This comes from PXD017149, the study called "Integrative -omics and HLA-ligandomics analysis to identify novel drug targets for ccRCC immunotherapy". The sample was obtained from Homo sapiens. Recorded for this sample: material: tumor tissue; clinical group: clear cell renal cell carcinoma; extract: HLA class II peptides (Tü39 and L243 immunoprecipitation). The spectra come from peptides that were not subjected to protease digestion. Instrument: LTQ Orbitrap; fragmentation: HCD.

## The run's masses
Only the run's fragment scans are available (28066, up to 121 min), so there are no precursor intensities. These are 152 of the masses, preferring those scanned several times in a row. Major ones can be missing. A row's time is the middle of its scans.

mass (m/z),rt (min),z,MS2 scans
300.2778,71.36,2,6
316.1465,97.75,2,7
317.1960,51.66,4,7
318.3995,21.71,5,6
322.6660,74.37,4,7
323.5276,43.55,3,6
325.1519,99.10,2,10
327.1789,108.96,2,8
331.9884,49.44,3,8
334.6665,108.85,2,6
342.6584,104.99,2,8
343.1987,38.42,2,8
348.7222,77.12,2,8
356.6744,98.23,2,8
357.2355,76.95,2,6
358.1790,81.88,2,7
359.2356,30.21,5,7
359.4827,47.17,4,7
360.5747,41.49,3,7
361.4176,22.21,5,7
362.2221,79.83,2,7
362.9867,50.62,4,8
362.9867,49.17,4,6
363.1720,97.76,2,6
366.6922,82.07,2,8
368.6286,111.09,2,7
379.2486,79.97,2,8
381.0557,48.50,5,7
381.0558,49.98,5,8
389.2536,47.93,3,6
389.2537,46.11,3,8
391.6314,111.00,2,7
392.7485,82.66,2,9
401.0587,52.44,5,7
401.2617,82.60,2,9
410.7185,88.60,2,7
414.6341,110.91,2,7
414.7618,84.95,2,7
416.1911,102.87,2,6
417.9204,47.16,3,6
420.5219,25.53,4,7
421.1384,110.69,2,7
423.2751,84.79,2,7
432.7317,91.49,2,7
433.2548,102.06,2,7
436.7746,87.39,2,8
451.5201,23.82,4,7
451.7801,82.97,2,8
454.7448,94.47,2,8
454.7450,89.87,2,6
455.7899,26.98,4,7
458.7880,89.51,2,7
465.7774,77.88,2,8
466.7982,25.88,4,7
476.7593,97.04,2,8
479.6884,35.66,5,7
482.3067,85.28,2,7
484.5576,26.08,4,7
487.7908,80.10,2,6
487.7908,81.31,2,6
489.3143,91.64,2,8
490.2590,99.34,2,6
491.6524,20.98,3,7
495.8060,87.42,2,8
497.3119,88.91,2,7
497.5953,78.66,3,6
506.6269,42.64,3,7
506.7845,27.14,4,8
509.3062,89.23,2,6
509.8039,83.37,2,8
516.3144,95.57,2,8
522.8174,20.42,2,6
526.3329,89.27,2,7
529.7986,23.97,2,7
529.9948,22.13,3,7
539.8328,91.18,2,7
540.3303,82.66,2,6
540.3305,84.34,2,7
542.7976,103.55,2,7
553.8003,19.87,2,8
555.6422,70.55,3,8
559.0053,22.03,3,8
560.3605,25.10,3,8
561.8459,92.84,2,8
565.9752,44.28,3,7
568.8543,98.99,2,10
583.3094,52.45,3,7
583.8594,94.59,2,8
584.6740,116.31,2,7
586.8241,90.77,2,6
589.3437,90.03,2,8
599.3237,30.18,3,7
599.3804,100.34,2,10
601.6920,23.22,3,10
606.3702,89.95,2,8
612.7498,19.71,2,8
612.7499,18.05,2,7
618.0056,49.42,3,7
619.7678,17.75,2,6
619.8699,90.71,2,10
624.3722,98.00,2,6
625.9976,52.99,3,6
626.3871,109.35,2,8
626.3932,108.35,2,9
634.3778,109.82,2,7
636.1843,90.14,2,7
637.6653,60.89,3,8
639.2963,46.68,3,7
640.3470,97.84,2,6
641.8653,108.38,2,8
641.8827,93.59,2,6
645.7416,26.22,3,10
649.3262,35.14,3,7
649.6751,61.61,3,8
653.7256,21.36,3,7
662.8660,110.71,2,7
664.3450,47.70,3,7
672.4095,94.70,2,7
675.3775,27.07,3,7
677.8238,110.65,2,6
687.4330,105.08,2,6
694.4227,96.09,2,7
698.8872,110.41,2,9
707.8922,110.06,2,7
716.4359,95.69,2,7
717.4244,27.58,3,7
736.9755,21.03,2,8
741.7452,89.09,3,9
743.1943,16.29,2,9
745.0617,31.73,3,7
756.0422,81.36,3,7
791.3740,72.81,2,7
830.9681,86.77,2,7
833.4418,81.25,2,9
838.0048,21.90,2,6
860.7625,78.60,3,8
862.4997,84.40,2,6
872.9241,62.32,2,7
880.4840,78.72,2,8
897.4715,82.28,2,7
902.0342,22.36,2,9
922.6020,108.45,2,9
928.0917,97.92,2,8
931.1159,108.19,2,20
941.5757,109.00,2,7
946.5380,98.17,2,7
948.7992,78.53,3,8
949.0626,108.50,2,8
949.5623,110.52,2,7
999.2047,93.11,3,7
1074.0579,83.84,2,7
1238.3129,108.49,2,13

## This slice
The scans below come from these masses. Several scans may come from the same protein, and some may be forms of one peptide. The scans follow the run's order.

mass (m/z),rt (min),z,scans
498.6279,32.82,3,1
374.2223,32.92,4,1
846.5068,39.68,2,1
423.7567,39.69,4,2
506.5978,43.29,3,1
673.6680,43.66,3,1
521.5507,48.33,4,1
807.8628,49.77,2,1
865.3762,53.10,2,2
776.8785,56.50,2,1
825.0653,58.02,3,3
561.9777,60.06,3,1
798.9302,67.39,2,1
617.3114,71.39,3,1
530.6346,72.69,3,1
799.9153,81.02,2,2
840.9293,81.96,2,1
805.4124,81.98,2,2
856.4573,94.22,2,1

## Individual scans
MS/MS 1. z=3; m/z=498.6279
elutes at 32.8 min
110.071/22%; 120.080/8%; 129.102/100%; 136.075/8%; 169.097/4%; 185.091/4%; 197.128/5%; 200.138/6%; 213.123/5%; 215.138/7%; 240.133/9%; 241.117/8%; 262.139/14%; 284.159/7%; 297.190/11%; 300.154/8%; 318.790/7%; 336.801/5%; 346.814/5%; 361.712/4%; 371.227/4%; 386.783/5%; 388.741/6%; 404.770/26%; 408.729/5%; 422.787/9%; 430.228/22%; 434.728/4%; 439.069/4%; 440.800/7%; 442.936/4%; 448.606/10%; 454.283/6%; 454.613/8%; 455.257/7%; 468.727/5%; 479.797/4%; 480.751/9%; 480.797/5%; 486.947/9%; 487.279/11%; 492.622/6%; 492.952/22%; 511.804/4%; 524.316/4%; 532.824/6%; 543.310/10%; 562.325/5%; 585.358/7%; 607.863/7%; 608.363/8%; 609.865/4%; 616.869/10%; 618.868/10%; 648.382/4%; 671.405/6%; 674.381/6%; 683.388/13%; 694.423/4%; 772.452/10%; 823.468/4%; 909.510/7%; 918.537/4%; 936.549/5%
Top candidate: KEITIHTKLPAKD
Confidence in the match: 0.99
Ion assignments: 262.139 = y(2); 430.228 = y(4); 543.310 = y(5); 671.405 = y(6); 772.452 = y(7); 909.510 = y(8); 455.257 = y(8)^2; 511.804 = y(9)^2; 562.325 = y(10)^2; 618.868 = y(11)^2; 683.388 = y(12)^2; 371.227 = b(3); 585.358 = b(5); 361.712 = b(6)^2; 823.468 = b(7); 532.824 = b(9)^2; 616.869 = b(11)^2; 609.865 = y(11)-H2O^2; 674.381 = y(12)-H2O^2; 240.133 = b(2)-H2O; 241.117 = b(2)-NH3; 524.316 = b(9)-NH3^2; 607.863 = b(11)-H2O^2; 492.622 = parent-H2O^3; 492.952 = parent-NH3^3; 169.097 = PA internal; 197.128 = IT-H2O internal; 200.138 = AK internal; 215.138 = IT internal; 297.190 = PAK internal; 110.071 = immonium H; 608.363 = b(11)-H2O^2 isotope

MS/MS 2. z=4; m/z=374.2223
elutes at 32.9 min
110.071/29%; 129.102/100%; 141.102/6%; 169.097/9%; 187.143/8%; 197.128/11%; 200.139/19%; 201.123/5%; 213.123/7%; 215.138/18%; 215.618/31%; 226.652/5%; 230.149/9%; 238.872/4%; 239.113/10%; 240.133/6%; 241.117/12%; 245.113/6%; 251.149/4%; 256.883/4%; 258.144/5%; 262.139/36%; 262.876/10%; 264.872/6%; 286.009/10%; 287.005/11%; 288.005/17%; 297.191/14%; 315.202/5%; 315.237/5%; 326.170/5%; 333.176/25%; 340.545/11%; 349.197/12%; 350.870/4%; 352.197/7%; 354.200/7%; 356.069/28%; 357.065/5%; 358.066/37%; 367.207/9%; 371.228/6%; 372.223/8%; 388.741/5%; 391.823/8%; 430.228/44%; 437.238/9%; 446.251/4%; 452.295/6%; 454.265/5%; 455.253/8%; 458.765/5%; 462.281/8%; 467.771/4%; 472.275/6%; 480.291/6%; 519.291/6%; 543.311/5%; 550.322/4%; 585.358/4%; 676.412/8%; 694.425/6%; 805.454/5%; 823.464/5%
Same neutral mass as scan 1, in a different charge state and at about the same time. Recurring here: that scan's b(3), b(5), b(7), y(2), y(4) and y(5).
Top candidate: KEITIHTKLPAKD
Confidence in the match: 0.99
Ion assignments: 262.139 = y(2); 333.176 = y(3); 430.228 = y(4); 215.618 = y(4)^2; 543.311 = y(5); 258.144 = b(2); 371.228 = b(3); 472.275 = b(4); 585.358 = b(5); 823.464 = b(7); 245.113 = y(2)-NH3; 446.251 = y(8)-H2O^2; 240.133 = b(2)-H2O; 241.117 = b(2)-NH3; 354.200 = b(3)-NH3; 454.265 = b(4)-H2O; 805.454 = b(7)-H2O; 467.771 = b(8)-NH3^2; 230.149 = a(2); 297.191 = PAK internal; 349.197 = HTK-H2O internal; 352.197 = TIH internal; 367.207 = HTK internal; 480.291 = IHTK internal; 110.071 = immonium H

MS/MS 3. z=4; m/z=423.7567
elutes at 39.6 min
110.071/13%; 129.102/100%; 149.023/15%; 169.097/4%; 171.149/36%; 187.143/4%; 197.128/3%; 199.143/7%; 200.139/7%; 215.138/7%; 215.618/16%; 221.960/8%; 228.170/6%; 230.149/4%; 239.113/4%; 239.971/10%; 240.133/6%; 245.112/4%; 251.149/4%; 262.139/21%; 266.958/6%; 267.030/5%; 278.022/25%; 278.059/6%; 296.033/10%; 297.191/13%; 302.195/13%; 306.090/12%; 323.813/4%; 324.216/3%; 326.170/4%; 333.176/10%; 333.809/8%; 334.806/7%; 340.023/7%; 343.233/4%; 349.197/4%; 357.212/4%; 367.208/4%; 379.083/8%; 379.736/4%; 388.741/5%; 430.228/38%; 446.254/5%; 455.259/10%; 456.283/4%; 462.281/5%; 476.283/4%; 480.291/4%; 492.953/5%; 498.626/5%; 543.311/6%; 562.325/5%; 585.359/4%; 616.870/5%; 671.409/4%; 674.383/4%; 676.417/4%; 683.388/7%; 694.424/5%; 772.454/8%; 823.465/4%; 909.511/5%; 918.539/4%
Compared with scan 1, this peptide measures about 198.14 Da heavier. Recurring here: scan 1's y(4), y(5), y(6), y(7), y(8), y(8)^2, y(10)^2 and y(12)^2.
Top candidate: VVKEITIHTKLPAKD
Confidence in the match: 0.99
Ion assignments: 262.139 = y(2); 333.176 = y(3); 430.228 = y(4); 215.618 = y(4)^2; 543.311 = y(5); 671.409 = y(6); 772.454 = y(7); 909.511 = y(8); 455.259 = y(8)^2; 562.325 = y(10)^2; 683.388 = y(12)^2; 498.626 = y(13)^3; 199.143 = b(2); 456.283 = b(4); 245.112 = y(2)-NH3; 446.254 = y(8)-H2O^2; 674.383 = y(12)-H2O^2; 171.149 = a(2); 297.191 = PAK internal; 343.233 = TKL internal; 349.197 = HTK-H2O internal; 357.212 = VKE internal; 367.208 = HTK internal; 480.291 = IHTK internal; 110.071 = immonium H

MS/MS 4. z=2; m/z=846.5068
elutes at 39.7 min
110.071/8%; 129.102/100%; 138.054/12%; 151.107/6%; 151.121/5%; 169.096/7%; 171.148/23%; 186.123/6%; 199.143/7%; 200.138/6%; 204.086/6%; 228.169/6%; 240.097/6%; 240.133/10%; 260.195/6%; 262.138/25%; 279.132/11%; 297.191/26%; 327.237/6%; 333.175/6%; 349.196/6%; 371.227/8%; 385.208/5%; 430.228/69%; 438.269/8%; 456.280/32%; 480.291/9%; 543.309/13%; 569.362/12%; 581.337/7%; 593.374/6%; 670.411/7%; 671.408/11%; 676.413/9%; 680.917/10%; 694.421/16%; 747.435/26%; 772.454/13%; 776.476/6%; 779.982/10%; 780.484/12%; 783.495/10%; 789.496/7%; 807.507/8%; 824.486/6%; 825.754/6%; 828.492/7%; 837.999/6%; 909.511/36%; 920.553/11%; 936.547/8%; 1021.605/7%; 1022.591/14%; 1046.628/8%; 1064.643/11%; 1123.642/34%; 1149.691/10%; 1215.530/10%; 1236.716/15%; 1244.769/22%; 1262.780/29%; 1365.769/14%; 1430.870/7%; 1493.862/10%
Same neutral mass as scan 3, in a different charge state and at about the same time. Recurring here: scan 3's b(4), y(2), y(3), y(4), y(5), y(6), y(7) and y(8).
Top candidate: VVKEITIHTKLPAKD
Confidence in the match: 0.99
Ion assignments: 262.138 = y(2); 333.175 = y(3); 430.228 = y(4); 543.309 = y(5); 671.408 = y(6); 772.454 = y(7); 909.511 = y(8); 1022.591 = y(9); 1123.642 = y(10); 1236.716 = y(11); 1365.769 = y(12); 1493.862 = y(13); 747.435 = y(13)^2; 199.143 = b(2); 327.237 = b(3); 456.280 = b(4); 569.362 = b(5); 670.411 = b(6); 783.495 = b(7); 920.553 = b(8); 1021.605 = b(9); 1149.691 = b(10); 1262.780 = b(11); 1430.870 = b(13); 779.982 = b(14)^2; 438.269 = b(4)-H2O; 1244.769 = b(11)-H2O; 171.148 = a(2); 837.999 = parent-NH3^2; 169.096 = PA internal; 200.138 = AK internal; 228.169 = VK internal; 297.191 = PAK internal; 371.227 = KEI internal; 480.291 = IHTK internal; 110.071 = immonium H; 780.484 = b(14)^2 isotope

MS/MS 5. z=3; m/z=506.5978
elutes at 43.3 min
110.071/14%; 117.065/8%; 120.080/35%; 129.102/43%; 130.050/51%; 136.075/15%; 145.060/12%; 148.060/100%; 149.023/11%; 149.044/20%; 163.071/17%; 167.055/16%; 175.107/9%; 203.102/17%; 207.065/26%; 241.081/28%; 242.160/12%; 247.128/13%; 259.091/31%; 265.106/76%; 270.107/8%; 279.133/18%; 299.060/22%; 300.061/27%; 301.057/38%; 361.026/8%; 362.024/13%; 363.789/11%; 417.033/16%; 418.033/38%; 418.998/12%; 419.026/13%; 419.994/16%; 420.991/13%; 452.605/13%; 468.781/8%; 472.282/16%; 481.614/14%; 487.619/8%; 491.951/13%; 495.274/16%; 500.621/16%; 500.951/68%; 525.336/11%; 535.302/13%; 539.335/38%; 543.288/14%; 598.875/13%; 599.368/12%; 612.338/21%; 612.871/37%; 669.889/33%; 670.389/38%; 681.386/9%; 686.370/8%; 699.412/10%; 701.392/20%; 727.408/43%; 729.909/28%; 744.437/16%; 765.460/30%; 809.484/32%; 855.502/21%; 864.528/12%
Top candidate: GSEIRLAKVDATEE
Confidence in the match: 0.90
Ion assignments: 148.060 = y(1); 145.060 = b(2); 543.288 = b(5); 727.408 = b(7); 855.502 = b(8); 535.302 = b(10)^2; 130.050 = y(1)-H2O; 259.091 = y(2)-H2O; 468.781 = b(9)-H2O^2; 612.338 = b(12)-H2O^2; 117.065 = a(2); 699.412 = a(7)

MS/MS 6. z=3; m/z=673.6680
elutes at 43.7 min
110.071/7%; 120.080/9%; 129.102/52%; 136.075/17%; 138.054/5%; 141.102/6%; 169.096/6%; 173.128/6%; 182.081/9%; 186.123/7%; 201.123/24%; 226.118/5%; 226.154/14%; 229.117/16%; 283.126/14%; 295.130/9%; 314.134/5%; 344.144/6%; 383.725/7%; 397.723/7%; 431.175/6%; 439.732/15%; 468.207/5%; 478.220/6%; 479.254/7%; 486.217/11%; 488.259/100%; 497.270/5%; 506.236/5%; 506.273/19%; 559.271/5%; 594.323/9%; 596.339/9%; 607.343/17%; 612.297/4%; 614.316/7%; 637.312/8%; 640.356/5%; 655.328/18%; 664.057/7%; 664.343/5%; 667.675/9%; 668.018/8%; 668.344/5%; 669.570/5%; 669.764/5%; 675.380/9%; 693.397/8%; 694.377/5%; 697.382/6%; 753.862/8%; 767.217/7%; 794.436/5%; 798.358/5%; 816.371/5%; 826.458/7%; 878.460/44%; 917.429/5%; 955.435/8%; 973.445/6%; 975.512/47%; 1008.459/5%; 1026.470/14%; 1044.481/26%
Top candidate: VEDSKPDTTAPPSSPKVTY
Confidence in the match: 0.99
Ion assignments: 182.081 = y(1); 283.126 = y(2); 607.343 = y(5); 694.377 = y(6); 878.460 = y(8); 439.732 = y(8)^2; 975.512 = y(9); 488.259 = y(9)^2; 229.117 = b(2); 344.144 = b(3); 431.175 = b(4); 559.271 = b(5); 973.445 = b(9); 1044.481 = b(10); 479.254 = y(9)-H2O^2; 955.435 = b(9)-H2O; 478.220 = b(9)-H2O^2; 1026.470 = b(10)-H2O; 201.123 = a(2); 141.102 = AP-CO internal; 169.096 = AP internal; 226.154 = KP internal; 314.134 = PDT internal; 486.217 = PDTTA internal; 497.270 = PSSPK internal; 594.323 = PPSSPK internal; 596.339 = PSSPKV internal; 136.075 = immonium Y

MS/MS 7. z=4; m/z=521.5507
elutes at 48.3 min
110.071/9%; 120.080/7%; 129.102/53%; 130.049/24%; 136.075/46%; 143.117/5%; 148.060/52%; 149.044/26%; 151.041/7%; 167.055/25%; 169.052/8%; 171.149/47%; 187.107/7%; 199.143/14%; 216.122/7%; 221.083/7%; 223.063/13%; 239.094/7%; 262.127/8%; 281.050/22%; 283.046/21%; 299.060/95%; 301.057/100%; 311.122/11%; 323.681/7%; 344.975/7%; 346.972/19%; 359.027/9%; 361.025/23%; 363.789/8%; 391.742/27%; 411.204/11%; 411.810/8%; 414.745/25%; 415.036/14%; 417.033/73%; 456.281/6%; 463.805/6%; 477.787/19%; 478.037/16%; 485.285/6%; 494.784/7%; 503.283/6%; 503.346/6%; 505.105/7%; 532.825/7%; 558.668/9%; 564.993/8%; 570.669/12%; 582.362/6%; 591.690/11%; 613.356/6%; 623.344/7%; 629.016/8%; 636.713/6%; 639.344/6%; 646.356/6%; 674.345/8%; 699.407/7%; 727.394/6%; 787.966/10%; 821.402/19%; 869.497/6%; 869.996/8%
Against scan 4, the neutral mass is about 391.17 Da heavier. Shared peaks include that scan's b(2) and b(4). Shifted by that mass: scan 4's y(4) to 821.402 (y(7) here).
Top candidate: VVKEITIHTKLPAKDVYE
Confidence in the match: 0.90
Ion assignments: 148.060 = y(1); 311.122 = y(2); 821.402 = y(7); 411.204 = y(7)^2; 629.016 = y(16)^3; 199.143 = b(2); 456.281 = b(4); 558.668 = b(15)^3; 591.690 = b(16)^3; 130.049 = y(1)-H2O; 171.149 = a(2); 674.345 = PAKDVY internal; 110.071 = immonium H; 136.075 = immonium Y

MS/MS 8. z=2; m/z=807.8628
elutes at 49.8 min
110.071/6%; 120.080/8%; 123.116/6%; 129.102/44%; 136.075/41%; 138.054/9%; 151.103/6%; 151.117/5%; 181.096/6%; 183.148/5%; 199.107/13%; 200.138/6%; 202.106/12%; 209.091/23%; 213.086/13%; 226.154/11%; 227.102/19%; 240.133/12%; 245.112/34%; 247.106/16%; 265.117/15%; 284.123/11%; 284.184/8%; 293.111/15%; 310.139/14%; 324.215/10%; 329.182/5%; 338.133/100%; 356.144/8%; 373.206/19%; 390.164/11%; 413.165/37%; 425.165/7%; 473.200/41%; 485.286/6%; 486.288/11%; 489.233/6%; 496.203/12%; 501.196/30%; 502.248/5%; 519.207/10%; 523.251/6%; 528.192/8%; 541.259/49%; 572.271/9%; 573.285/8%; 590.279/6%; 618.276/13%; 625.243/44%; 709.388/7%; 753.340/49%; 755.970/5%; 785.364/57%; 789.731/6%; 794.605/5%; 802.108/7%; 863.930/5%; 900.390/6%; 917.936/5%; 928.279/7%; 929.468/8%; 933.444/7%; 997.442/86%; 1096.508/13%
Top candidate: EPEYVPDPDAEKPE
Confidence in the match: 0.99
Ion assignments: 245.112 = y(2); 373.206 = y(3); 502.248 = y(4); 573.285 = y(5); 785.364 = y(7); 900.390 = y(8); 997.442 = y(9); 1096.508 = y(10); 227.102 = b(2); 356.144 = b(3); 519.207 = b(4); 618.276 = b(5); 209.091 = b(2)-H2O; 338.133 = b(3)-H2O; 501.196 = b(4)-H2O; 199.107 = a(2); 590.279 = a(5); 213.086 = PD internal; 226.154 = KP internal; 265.117 = EY-CO internal; 284.123 = PDA internal; 293.111 = EY internal; 310.139 = PDP internal; 329.182 = AEK internal; 390.164 = PEY internal; 413.165 = PDAE internal; 425.165 = PDPD internal; 489.233 = PEYV internal; 496.203 = PDPDA internal; 541.259 = PDAEK internal; 625.243 = PDPDAE internal; 136.075 = immonium Y

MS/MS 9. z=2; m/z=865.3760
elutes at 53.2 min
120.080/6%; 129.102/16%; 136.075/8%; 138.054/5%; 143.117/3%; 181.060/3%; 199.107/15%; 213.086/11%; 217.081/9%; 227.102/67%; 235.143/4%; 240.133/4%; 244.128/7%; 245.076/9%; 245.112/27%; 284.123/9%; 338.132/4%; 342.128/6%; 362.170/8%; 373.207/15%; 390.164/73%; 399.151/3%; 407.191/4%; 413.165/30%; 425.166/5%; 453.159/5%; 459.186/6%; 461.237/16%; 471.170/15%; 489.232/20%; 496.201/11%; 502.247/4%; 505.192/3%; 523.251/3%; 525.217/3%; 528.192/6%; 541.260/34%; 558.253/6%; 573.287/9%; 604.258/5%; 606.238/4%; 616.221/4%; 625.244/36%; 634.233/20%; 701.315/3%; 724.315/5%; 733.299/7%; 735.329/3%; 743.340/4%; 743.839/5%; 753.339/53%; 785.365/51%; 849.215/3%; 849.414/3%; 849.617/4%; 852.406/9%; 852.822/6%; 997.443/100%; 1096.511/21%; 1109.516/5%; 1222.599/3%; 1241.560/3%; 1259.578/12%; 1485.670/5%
Against scan 8, this peptide measures about 115.03 Da heavier. Shared peaks include that scan's y(2), y(3), y(4), y(5), y(7), y(9) and y(10). Moved by the same mass: that scan's b(2) to 342.128 (b(3) here), b(3) to 471.170 (b(4) here), b(4) to 634.233 (b(5) here), b(5) to 733.299 (b(6) here).
Top candidate: DEPEYVPDPDAEKPE
Confidence in the match: 0.99
Ion assignments: 245.112 = y(2); 373.207 = y(3); 502.247 = y(4); 573.287 = y(5); 785.365 = y(7); 997.443 = y(9); 1096.511 = y(10); 1259.578 = y(11); 1485.670 = y(13); 743.340 = y(13)^2; 245.076 = b(2); 342.128 = b(3); 471.170 = b(4); 634.233 = b(5); 733.299 = b(6); 227.102 = y(2)-H2O; 1241.560 = y(11)-H2O; 453.159 = b(4)-H2O; 616.221 = b(5)-H2O; 217.081 = a(2); 606.238 = a(5); 213.086 = PD internal; 284.123 = PDA internal; 390.164 = PEY internal; 399.151 = DPDA internal; 413.165 = PDAE internal; 425.166 = PDPD internal; 489.232 = PEYV internal; 496.201 = PDPDA internal; 541.260 = PDAEK internal; 625.244 = PDPDAE internal; 701.315 = PEYVPD internal; 136.075 = immonium Y; 743.839 = y(13)^2 isotope

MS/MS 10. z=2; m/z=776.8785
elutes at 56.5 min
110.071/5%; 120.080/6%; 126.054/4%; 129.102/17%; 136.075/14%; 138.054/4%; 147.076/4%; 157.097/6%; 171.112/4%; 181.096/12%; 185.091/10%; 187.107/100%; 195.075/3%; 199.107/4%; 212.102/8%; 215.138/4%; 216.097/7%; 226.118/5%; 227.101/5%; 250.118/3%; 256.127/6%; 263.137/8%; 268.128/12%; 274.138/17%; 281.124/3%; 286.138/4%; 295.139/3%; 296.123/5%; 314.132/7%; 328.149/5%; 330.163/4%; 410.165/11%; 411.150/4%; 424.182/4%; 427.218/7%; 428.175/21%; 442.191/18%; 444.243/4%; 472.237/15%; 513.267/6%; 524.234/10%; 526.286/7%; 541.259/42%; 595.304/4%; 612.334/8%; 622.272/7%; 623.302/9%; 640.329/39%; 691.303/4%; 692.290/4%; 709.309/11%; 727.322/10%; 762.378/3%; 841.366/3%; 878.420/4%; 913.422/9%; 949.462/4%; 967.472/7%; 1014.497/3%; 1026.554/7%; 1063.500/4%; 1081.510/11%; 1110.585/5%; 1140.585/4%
Top candidate: NPSEIVPETNPTSPA
Confidence in the match: 0.99
Ion assignments: 187.107 = y(2); 274.138 = y(3); 472.237 = y(5); 913.422 = y(9); 212.102 = b(2); 428.175 = b(4); 541.259 = b(5); 640.329 = b(6); 967.472 = b(9); 1081.510 = b(10); 256.127 = y(3)-H2O; 195.075 = b(2)-NH3; 281.124 = b(3)-H2O; 410.165 = b(4)-H2O; 411.150 = b(4)-NH3; 524.234 = b(5)-NH3; 623.302 = b(6)-NH3; 949.462 = b(9)-H2O; 1063.500 = b(10)-H2O; 513.267 = a(5); 612.334 = a(6); 157.097 = PS-CO internal; 171.112 = PT-CO internal; 181.096 = PT-H2O internal; 185.091 = PS internal; 199.107 = PT internal; 216.097 = TN internal; 227.101 = PE internal; 268.128 = PTS-H2O internal; 286.138 = PTS internal; 296.123 = PSE-H2O internal; 314.132 = PSE internal; 328.149 = PET internal; 330.163 = SEI internal; 427.218 = PSEI internal; 442.191 = PETN internal; 526.286 = PSEIV internal

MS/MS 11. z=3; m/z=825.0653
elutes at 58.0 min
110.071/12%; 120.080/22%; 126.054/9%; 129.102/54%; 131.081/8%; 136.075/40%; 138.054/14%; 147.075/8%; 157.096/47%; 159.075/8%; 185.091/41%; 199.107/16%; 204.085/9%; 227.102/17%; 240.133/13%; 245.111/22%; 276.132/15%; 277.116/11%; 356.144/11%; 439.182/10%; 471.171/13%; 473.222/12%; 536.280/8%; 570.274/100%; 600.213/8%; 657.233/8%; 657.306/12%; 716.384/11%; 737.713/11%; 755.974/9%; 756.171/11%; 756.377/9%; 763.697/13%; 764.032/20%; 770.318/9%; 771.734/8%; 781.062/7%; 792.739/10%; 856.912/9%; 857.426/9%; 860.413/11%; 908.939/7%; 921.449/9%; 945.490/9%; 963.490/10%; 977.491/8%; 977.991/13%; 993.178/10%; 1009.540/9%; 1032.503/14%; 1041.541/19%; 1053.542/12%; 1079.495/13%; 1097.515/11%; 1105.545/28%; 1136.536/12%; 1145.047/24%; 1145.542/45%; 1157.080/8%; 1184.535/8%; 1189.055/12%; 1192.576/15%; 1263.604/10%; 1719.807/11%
Top candidate: PSPEEDEGIQKASPLTHSPPDEL
Confidence in the match: 0.90
Ion assignments: 473.222 = y(4); 570.274 = y(5); 657.306 = y(6); 1105.545 = y(10); 1192.576 = y(11); 1263.604 = y(12); 1145.047 = y(21)^2; 763.697 = y(21)^3; 185.091 = b(2); 908.939 = b(17)^2; 1136.536 = y(21)-NH3^2; 157.096 = a(2); 356.144 = PEE internal; 439.182 = PPDE internal; 471.171 = PEED internal; 536.280 = PLTHS internal; 600.213 = PEEDE internal; 657.233 = PEEDEG internal; 110.071 = immonium H; 764.032 = y(21)^3 isotope; 1145.542 = y(21)^2 isotope

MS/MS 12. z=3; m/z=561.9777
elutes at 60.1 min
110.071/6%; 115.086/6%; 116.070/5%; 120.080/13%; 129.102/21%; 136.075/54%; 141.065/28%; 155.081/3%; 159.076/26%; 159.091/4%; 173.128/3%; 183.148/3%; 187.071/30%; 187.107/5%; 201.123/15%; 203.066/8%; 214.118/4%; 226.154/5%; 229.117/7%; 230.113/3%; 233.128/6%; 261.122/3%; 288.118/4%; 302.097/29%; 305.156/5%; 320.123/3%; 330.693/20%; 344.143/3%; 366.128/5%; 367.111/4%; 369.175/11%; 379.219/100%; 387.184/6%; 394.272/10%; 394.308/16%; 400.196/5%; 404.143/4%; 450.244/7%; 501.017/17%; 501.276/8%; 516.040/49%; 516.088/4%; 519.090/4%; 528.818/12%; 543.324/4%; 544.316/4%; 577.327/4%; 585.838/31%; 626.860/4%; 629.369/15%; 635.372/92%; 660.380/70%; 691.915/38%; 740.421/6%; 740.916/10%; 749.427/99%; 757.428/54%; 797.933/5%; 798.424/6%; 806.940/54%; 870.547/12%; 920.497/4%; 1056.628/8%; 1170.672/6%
Top candidate: ADDIVNWLKKRTGPA
Confidence in the match: 0.99
Ion assignments: 187.107 = y(2); 501.276 = y(5); 629.369 = y(6); 870.547 = y(8); 1056.628 = y(9); 528.818 = y(9)^2; 1170.672 = y(10); 585.838 = y(10)^2; 635.372 = y(11)^2; 691.915 = y(12)^2; 749.427 = y(13)^2; 806.940 = y(14)^2; 187.071 = b(2); 302.097 = b(3); 797.933 = b(14)^2; 577.327 = y(10)-NH3^2; 626.860 = y(11)-NH3^2; 740.916 = y(13)-NH3^2; 798.424 = y(14)-NH3^2; 159.076 = a(2); 155.081 = GP internal; 201.123 = DI-CO internal; 214.118 = VN internal; 229.117 = DI internal; 344.143 = DDI internal; 400.196 = VNW internal; 159.091 = immonium W

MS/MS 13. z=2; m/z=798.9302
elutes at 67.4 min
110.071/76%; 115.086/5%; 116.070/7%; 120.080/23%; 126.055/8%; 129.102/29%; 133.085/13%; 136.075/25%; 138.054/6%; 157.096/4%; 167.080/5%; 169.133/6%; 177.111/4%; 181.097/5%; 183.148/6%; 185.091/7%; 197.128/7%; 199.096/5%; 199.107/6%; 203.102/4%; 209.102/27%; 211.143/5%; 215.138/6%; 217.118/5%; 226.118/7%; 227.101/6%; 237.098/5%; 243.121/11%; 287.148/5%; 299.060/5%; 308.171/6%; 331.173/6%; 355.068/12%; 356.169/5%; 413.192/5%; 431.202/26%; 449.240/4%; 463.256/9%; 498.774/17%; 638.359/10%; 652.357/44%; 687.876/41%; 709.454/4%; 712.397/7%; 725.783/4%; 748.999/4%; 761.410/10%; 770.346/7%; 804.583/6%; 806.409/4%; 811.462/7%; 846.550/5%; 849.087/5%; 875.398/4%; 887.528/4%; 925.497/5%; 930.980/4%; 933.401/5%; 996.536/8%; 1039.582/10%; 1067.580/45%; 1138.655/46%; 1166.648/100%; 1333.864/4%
Top candidate: VDREVIVNAAVHAFG
Confidence in the match: 0.99
Ion assignments: 431.202 = y(4); 712.397 = b(6); 811.462 = b(7); 925.497 = b(8); 463.256 = b(8)^2; 996.536 = b(9); 498.774 = b(9)^2; 1067.580 = b(10); 1166.648 = b(11); 652.357 = b(12)^2; 687.876 = b(13)^2; 761.410 = b(14)^2; 413.192 = y(4)-H2O; 1039.582 = a(10); 1138.655 = a(11); 209.102 = HA internal; 308.171 = AVH internal; 356.169 = HAF internal; 110.071 = immonium H; 120.080 = immonium F

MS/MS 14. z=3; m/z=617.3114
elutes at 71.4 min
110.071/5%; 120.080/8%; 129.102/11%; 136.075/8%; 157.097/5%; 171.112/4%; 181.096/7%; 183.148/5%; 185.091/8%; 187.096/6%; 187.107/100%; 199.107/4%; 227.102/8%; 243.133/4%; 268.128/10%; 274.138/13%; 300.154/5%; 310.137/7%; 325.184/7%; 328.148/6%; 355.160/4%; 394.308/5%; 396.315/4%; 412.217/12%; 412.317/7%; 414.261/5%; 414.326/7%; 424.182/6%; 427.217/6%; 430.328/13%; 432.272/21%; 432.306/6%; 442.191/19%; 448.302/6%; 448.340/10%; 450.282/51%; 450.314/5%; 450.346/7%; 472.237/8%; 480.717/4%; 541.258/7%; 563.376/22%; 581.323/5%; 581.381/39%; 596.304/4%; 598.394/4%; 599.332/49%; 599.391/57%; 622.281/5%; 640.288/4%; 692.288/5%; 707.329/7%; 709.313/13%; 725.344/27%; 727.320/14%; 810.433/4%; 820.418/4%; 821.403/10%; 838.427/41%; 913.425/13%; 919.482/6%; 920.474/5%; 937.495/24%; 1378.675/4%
Relative to scan 10, the neutral mass is about 297.17 Da heavier. Recurring here: scan 10's y(2), y(3), y(5) and y(9). Moved by the same mass: that scan's b(4) to 725.344 (b(7) here), b(5) to 838.427 (b(8) here), b(6) to 937.495 (b(9) here), b(10) to 1378.675 (b(13) here).
Top candidate: SPINPSEIVPETNPTSPA
Confidence in the match: 0.99
Ion assignments: 187.107 = y(2); 274.138 = y(3); 472.237 = y(5); 913.425 = y(9); 185.091 = b(2); 412.217 = b(4); 596.304 = b(6); 725.344 = b(7); 838.427 = b(8); 937.495 = b(9); 1378.675 = b(13); 707.329 = b(7)-H2O; 820.418 = b(8)-H2O; 821.403 = b(8)-NH3; 919.482 = b(9)-H2O; 920.474 = b(9)-NH3; 157.097 = a(2); 810.433 = a(8); 310.137 = PET-H2O internal; 325.184 = PIN internal; 328.148 = PET internal; 427.217 = PSEI internal; 442.191 = PETN internal; 640.288 = PETNPT internal

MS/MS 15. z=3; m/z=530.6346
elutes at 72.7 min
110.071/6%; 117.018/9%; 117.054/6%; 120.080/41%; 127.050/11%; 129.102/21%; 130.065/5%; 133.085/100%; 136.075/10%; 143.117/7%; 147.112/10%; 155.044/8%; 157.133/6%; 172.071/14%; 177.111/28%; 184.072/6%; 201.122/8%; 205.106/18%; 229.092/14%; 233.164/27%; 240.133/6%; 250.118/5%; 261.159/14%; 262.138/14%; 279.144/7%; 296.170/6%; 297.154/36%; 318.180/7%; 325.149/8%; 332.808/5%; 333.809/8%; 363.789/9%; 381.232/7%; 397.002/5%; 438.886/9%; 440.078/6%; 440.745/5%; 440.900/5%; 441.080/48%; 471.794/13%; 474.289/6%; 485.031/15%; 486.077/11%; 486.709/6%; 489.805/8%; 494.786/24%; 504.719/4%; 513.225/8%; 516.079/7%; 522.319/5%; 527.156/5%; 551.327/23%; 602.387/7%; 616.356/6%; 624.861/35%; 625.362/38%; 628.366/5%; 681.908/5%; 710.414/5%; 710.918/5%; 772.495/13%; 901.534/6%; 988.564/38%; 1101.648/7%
Top candidate: GNGLFLSEGLKLVDK
Confidence in the match: 0.99
Ion assignments: 147.112 = y(1); 262.138 = y(2); 474.289 = y(4); 602.387 = y(5); 772.495 = y(7); 901.534 = y(8); 988.564 = y(9); 494.786 = y(9)^2; 1101.648 = y(10); 551.327 = y(10)^2; 624.861 = y(11)^2; 172.071 = b(2); 229.092 = b(3); 129.102 = y(1)-H2O; 155.044 = b(2)-NH3; 325.149 = b(4)-NH3; 318.180 = GLF internal; 120.080 = immonium F; 625.362 = y(11)^2 isotope

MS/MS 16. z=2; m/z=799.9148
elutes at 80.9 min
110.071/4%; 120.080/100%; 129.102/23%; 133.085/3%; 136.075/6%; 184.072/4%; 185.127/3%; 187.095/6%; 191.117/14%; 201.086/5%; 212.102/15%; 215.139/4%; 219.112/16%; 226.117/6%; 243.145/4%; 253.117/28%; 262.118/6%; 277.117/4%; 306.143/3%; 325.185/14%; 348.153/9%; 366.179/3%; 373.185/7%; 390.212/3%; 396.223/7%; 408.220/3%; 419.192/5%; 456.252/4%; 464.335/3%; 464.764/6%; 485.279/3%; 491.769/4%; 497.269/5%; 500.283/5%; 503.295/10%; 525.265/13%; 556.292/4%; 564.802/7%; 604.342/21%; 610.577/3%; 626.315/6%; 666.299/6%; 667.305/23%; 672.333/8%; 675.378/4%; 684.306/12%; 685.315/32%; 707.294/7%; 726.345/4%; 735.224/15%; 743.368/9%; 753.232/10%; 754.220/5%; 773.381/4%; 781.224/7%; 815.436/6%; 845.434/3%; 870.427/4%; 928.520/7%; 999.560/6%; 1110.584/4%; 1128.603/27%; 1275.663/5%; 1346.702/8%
Top candidate: FNKITPNLAEFAFS
Confidence in the match: 0.99
Ion assignments: 253.117 = y(2); 262.118 = b(2); 390.212 = b(3); 503.295 = b(4); 604.342 = b(5); 815.436 = b(7); 408.220 = b(7)^2; 928.520 = b(8); 464.764 = b(8)^2; 999.560 = b(9); 500.283 = b(9)^2; 1128.603 = b(10); 564.802 = b(10)^2; 1275.663 = b(11); 1346.702 = b(12); 306.143 = y(3)-H2O; 373.185 = b(3)-NH3; 456.252 = b(8)-NH3^2; 491.769 = b(9)-NH3^2; 1110.584 = b(10)-H2O; 556.292 = b(10)-NH3^2; 185.127 = LA internal; 191.117 = FA-CO internal; 201.086 = AE internal; 212.102 = PN internal; 215.139 = IT internal; 219.112 = FA internal; 243.145 = NK internal; 277.117 = EF internal; 325.185 = PNL internal; 348.153 = AEF internal; 366.179 = FAF internal; 396.223 = PNLA internal; 419.192 = AEFA internal; 525.265 = PNLAE internal; 672.333 = PNLAEF internal; 120.080 = immonium F

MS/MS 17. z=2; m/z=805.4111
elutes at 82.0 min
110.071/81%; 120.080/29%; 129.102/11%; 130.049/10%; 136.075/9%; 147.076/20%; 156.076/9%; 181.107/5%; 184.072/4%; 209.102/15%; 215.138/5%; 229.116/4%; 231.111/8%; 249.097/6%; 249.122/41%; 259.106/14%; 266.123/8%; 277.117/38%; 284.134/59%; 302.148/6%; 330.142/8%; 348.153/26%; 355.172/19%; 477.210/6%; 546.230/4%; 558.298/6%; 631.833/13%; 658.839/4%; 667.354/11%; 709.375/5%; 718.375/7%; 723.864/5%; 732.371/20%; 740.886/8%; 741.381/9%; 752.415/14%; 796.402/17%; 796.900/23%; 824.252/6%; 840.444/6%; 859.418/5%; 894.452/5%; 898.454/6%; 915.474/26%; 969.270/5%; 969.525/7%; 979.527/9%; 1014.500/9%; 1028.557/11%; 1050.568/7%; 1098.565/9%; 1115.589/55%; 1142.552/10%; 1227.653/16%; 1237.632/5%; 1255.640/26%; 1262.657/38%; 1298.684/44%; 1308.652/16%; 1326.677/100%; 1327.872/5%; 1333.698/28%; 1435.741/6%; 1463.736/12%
Top candidate: EFAFSLYRQLAHQ
Confidence in the match: 0.99
Ion assignments: 147.076 = y(1); 284.134 = y(2); 355.172 = y(3); 752.415 = y(6); 915.474 = y(7); 1028.557 = y(8); 1115.589 = y(9); 558.298 = y(9)^2; 1262.657 = y(10); 631.833 = y(10)^2; 1333.698 = y(11); 667.354 = y(11)^2; 740.886 = y(12)^2; 277.117 = b(2); 348.153 = b(3); 1014.500 = b(8); 1142.552 = b(9); 1255.640 = b(10); 1326.677 = b(11); 1463.736 = b(12); 732.371 = b(12)^2; 130.049 = y(1)-NH3; 266.123 = y(2)-H2O; 898.454 = y(7)-NH3; 1098.565 = y(9)-NH3; 658.839 = y(11)-NH3^2; 259.106 = b(2)-H2O; 330.142 = b(3)-H2O; 477.210 = b(4)-H2O; 1237.632 = b(10)-H2O; 723.864 = b(12)-NH3^2; 249.122 = a(2); 1227.653 = a(10); 1298.684 = a(11); 1435.741 = a(12); 796.402 = parent-H2O^2; 181.107 = AH-CO internal; 209.102 = AH internal; 110.071 = immonium H; 120.080 = immonium F; 136.075 = immonium Y; 741.381 = y(12)^2 isotope; 796.900 = parent-H2O^2 isotope

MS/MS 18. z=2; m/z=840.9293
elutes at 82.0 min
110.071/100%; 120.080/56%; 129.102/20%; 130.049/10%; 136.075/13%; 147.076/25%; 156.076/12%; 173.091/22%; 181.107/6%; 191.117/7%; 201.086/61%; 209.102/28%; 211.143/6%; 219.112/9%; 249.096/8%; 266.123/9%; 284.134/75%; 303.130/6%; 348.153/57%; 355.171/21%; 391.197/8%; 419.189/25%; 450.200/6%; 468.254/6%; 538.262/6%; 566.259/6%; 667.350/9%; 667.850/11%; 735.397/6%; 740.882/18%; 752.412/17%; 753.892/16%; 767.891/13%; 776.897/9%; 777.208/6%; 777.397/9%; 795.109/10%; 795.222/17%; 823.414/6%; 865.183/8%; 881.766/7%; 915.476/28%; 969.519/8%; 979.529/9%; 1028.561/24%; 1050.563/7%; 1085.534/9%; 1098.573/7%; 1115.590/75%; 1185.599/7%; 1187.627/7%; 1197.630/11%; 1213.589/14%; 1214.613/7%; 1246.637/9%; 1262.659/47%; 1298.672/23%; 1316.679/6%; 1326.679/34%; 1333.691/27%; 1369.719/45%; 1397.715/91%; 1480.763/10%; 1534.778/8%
Compared with scan 17, the neutral mass is about 71.04 Da heavier. The peaks in common include that scan's y(6), y(7), y(8), y(9), y(10), y(11), y(11)^2 and y(12)^2. Shifted by that mass: scan 17's b(2) to 348.153 (b(3) here), b(3) to 419.189 (b(4) here), b(8) to 1085.534 (b(9) here), b(9) to 1213.589 (b(10) here), b(10) to 1326.679 (b(11) here).
Top candidate: AEFAFSLYRQLAHQ
Confidence in the match: 0.99
Ion assignments: 147.076 = y(1); 284.134 = y(2); 355.171 = y(3); 468.254 = y(4); 752.412 = y(6); 915.476 = y(7); 1028.561 = y(8); 1115.590 = y(9); 1262.659 = y(10); 1333.691 = y(11); 667.350 = y(11)^2; 1480.763 = y(12); 740.882 = y(12)^2; 201.086 = b(2); 348.153 = b(3); 419.189 = b(4); 566.259 = b(5); 1085.534 = b(9); 1213.589 = b(10); 1326.679 = b(11); 1397.715 = b(12); 1534.778 = b(13); 767.891 = b(13)^2; 130.049 = y(1)-NH3; 266.123 = y(2)-H2O; 1098.573 = y(9)-NH3; 1316.679 = y(11)-NH3; 173.091 = a(2); 391.197 = a(4); 538.262 = a(5); 1185.599 = a(10); 1369.719 = a(12); 181.107 = AH-CO internal; 191.117 = FA-CO internal; 209.102 = AH internal; 219.112 = FA internal; 110.071 = immonium H; 120.080 = immonium F; 136.075 = immonium Y; 667.850 = y(11)^2 isotope

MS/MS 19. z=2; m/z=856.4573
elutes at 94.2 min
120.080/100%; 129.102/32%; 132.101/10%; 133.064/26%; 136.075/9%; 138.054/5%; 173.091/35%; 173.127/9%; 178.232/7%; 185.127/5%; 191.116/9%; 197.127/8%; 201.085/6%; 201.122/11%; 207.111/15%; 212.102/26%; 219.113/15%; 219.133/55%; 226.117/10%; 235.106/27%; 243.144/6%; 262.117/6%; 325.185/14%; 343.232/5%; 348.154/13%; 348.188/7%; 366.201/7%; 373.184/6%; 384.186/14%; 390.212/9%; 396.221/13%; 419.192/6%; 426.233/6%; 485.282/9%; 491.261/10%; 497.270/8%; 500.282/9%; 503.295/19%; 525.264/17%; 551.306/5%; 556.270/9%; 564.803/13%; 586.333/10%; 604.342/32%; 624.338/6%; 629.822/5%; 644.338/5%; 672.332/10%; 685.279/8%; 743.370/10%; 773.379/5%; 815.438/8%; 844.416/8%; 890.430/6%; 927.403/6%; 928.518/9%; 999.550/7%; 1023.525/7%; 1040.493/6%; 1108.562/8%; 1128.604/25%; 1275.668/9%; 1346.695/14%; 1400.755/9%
Against scan 16, the neutral mass is about 113.09 Da heavier. The peaks in common include scan 16's b(7), b(8), b(9), b(9)^2, b(10), b(10)^2, b(11) and b(12). Shifted by that mass: that scan's y(2) to 366.201 (y(3) here).
Top candidate: FNKITPNLAEFAFSL
Confidence in the match: 0.99
Ion assignments: 132.101 = y(1); 219.133 = y(2); 366.201 = y(3); 1108.562 = y(10); 262.117 = b(2); 390.212 = b(3); 503.295 = b(4); 604.342 = b(5); 815.438 = b(7); 928.518 = b(8); 999.550 = b(9); 500.282 = b(9)^2; 1128.604 = b(10); 564.803 = b(10)^2; 1275.668 = b(11); 1346.695 = b(12); 201.122 = y(2)-H2O; 348.188 = y(3)-H2O; 373.184 = b(3)-NH3; 485.282 = b(4)-H2O; 586.333 = b(5)-H2O; 629.822 = b(11)-NH3^2; 173.091 = AE-CO internal; 185.127 = LA internal; 191.116 = FA-CO internal; 201.085 = AE internal; 207.111 = FS-CO internal; 212.102 = PN internal; 219.113 = FA internal; 235.106 = FS internal; 243.144 = NK internal; 325.185 = PNL internal; 343.232 = KIT internal; 348.154 = AEF internal; 396.221 = PNLA internal; 419.192 = AEFA internal; 426.233 = ITPN internal; 525.264 = PNLAE internal; 672.332 = PNLAEF internal; 120.080 = immonium F

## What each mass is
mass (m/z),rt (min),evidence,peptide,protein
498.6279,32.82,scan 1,KEITIHTKLPAKD,PODXL
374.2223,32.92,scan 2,KEITIHTKLPAKD,PODXL
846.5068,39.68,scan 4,VVKEITIHTKLPAKD,PODXL
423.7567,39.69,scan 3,VVKEITIHTKLPAKD,PODXL
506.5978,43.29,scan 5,GSEIRLAKVDATEE,P4HB
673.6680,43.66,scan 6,VEDSKPDTTAPPSSPKVTY,CANX
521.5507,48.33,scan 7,VVKEITIHTKLPAKDVYE,PODXL
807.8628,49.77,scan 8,EPEYVPDPDAEKPE,CANX
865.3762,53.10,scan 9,DEPEYVPDPDAEKPE,CANX
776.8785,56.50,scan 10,NPSEIVPETNPTSPA,LRP2
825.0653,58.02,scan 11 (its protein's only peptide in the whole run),PSPEEDEGIQKASPLTHSPPDEL,CNPY3 (rests on one peptide)
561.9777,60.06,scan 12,ADDIVNWLKKRTGPA,P4HB
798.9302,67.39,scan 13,VDREVIVNAAVHAFG,LRP2
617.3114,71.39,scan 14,SPINPSEIVPETNPTSPA,LRP2
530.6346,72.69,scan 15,GNGLFLSEGLKLVDK,SERPINA1
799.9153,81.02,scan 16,FNKITPNLAEFAFS,SERPINA1
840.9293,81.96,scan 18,AEFAFSLYRQLAHQ,SERPINA1
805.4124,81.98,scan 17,EFAFSLYRQLAHQ,SERPINA1
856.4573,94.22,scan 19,FNKITPNLAEFAFSL,SERPINA1

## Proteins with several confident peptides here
- Scans 1, 2, 3, 4 and 7: 3 peptides of Podocalyxin (PODXL, O00592). These scans cover residues 409-426 of its 558 residues.
- Scans 5 and 12: 2 peptides of Protein disulfide-isomerase (P4HB, P07237). These scans cover residues 74-87 and 122-136 of its 508 residues.
- Scans 6, 8 and 9: 3 peptides of Calnexin (CANX, P27824). These scans cover residues 42-60 and 326-340 of its 592 residues.
- Scans 10, 13 and 14: 3 peptides of Low-density lipoprotein receptor-related protein 2 (LRP2, P98164). These scans cover residues 2583-2597 and 4554-4571 of its 4655 residues.
- Scans 15, 16, 17, 18 and 19: 5 peptides of Alpha-1-antitrypsin (SERPINA1, P01009). These scans cover residues 47-68 and 139-153 of its 418 residues.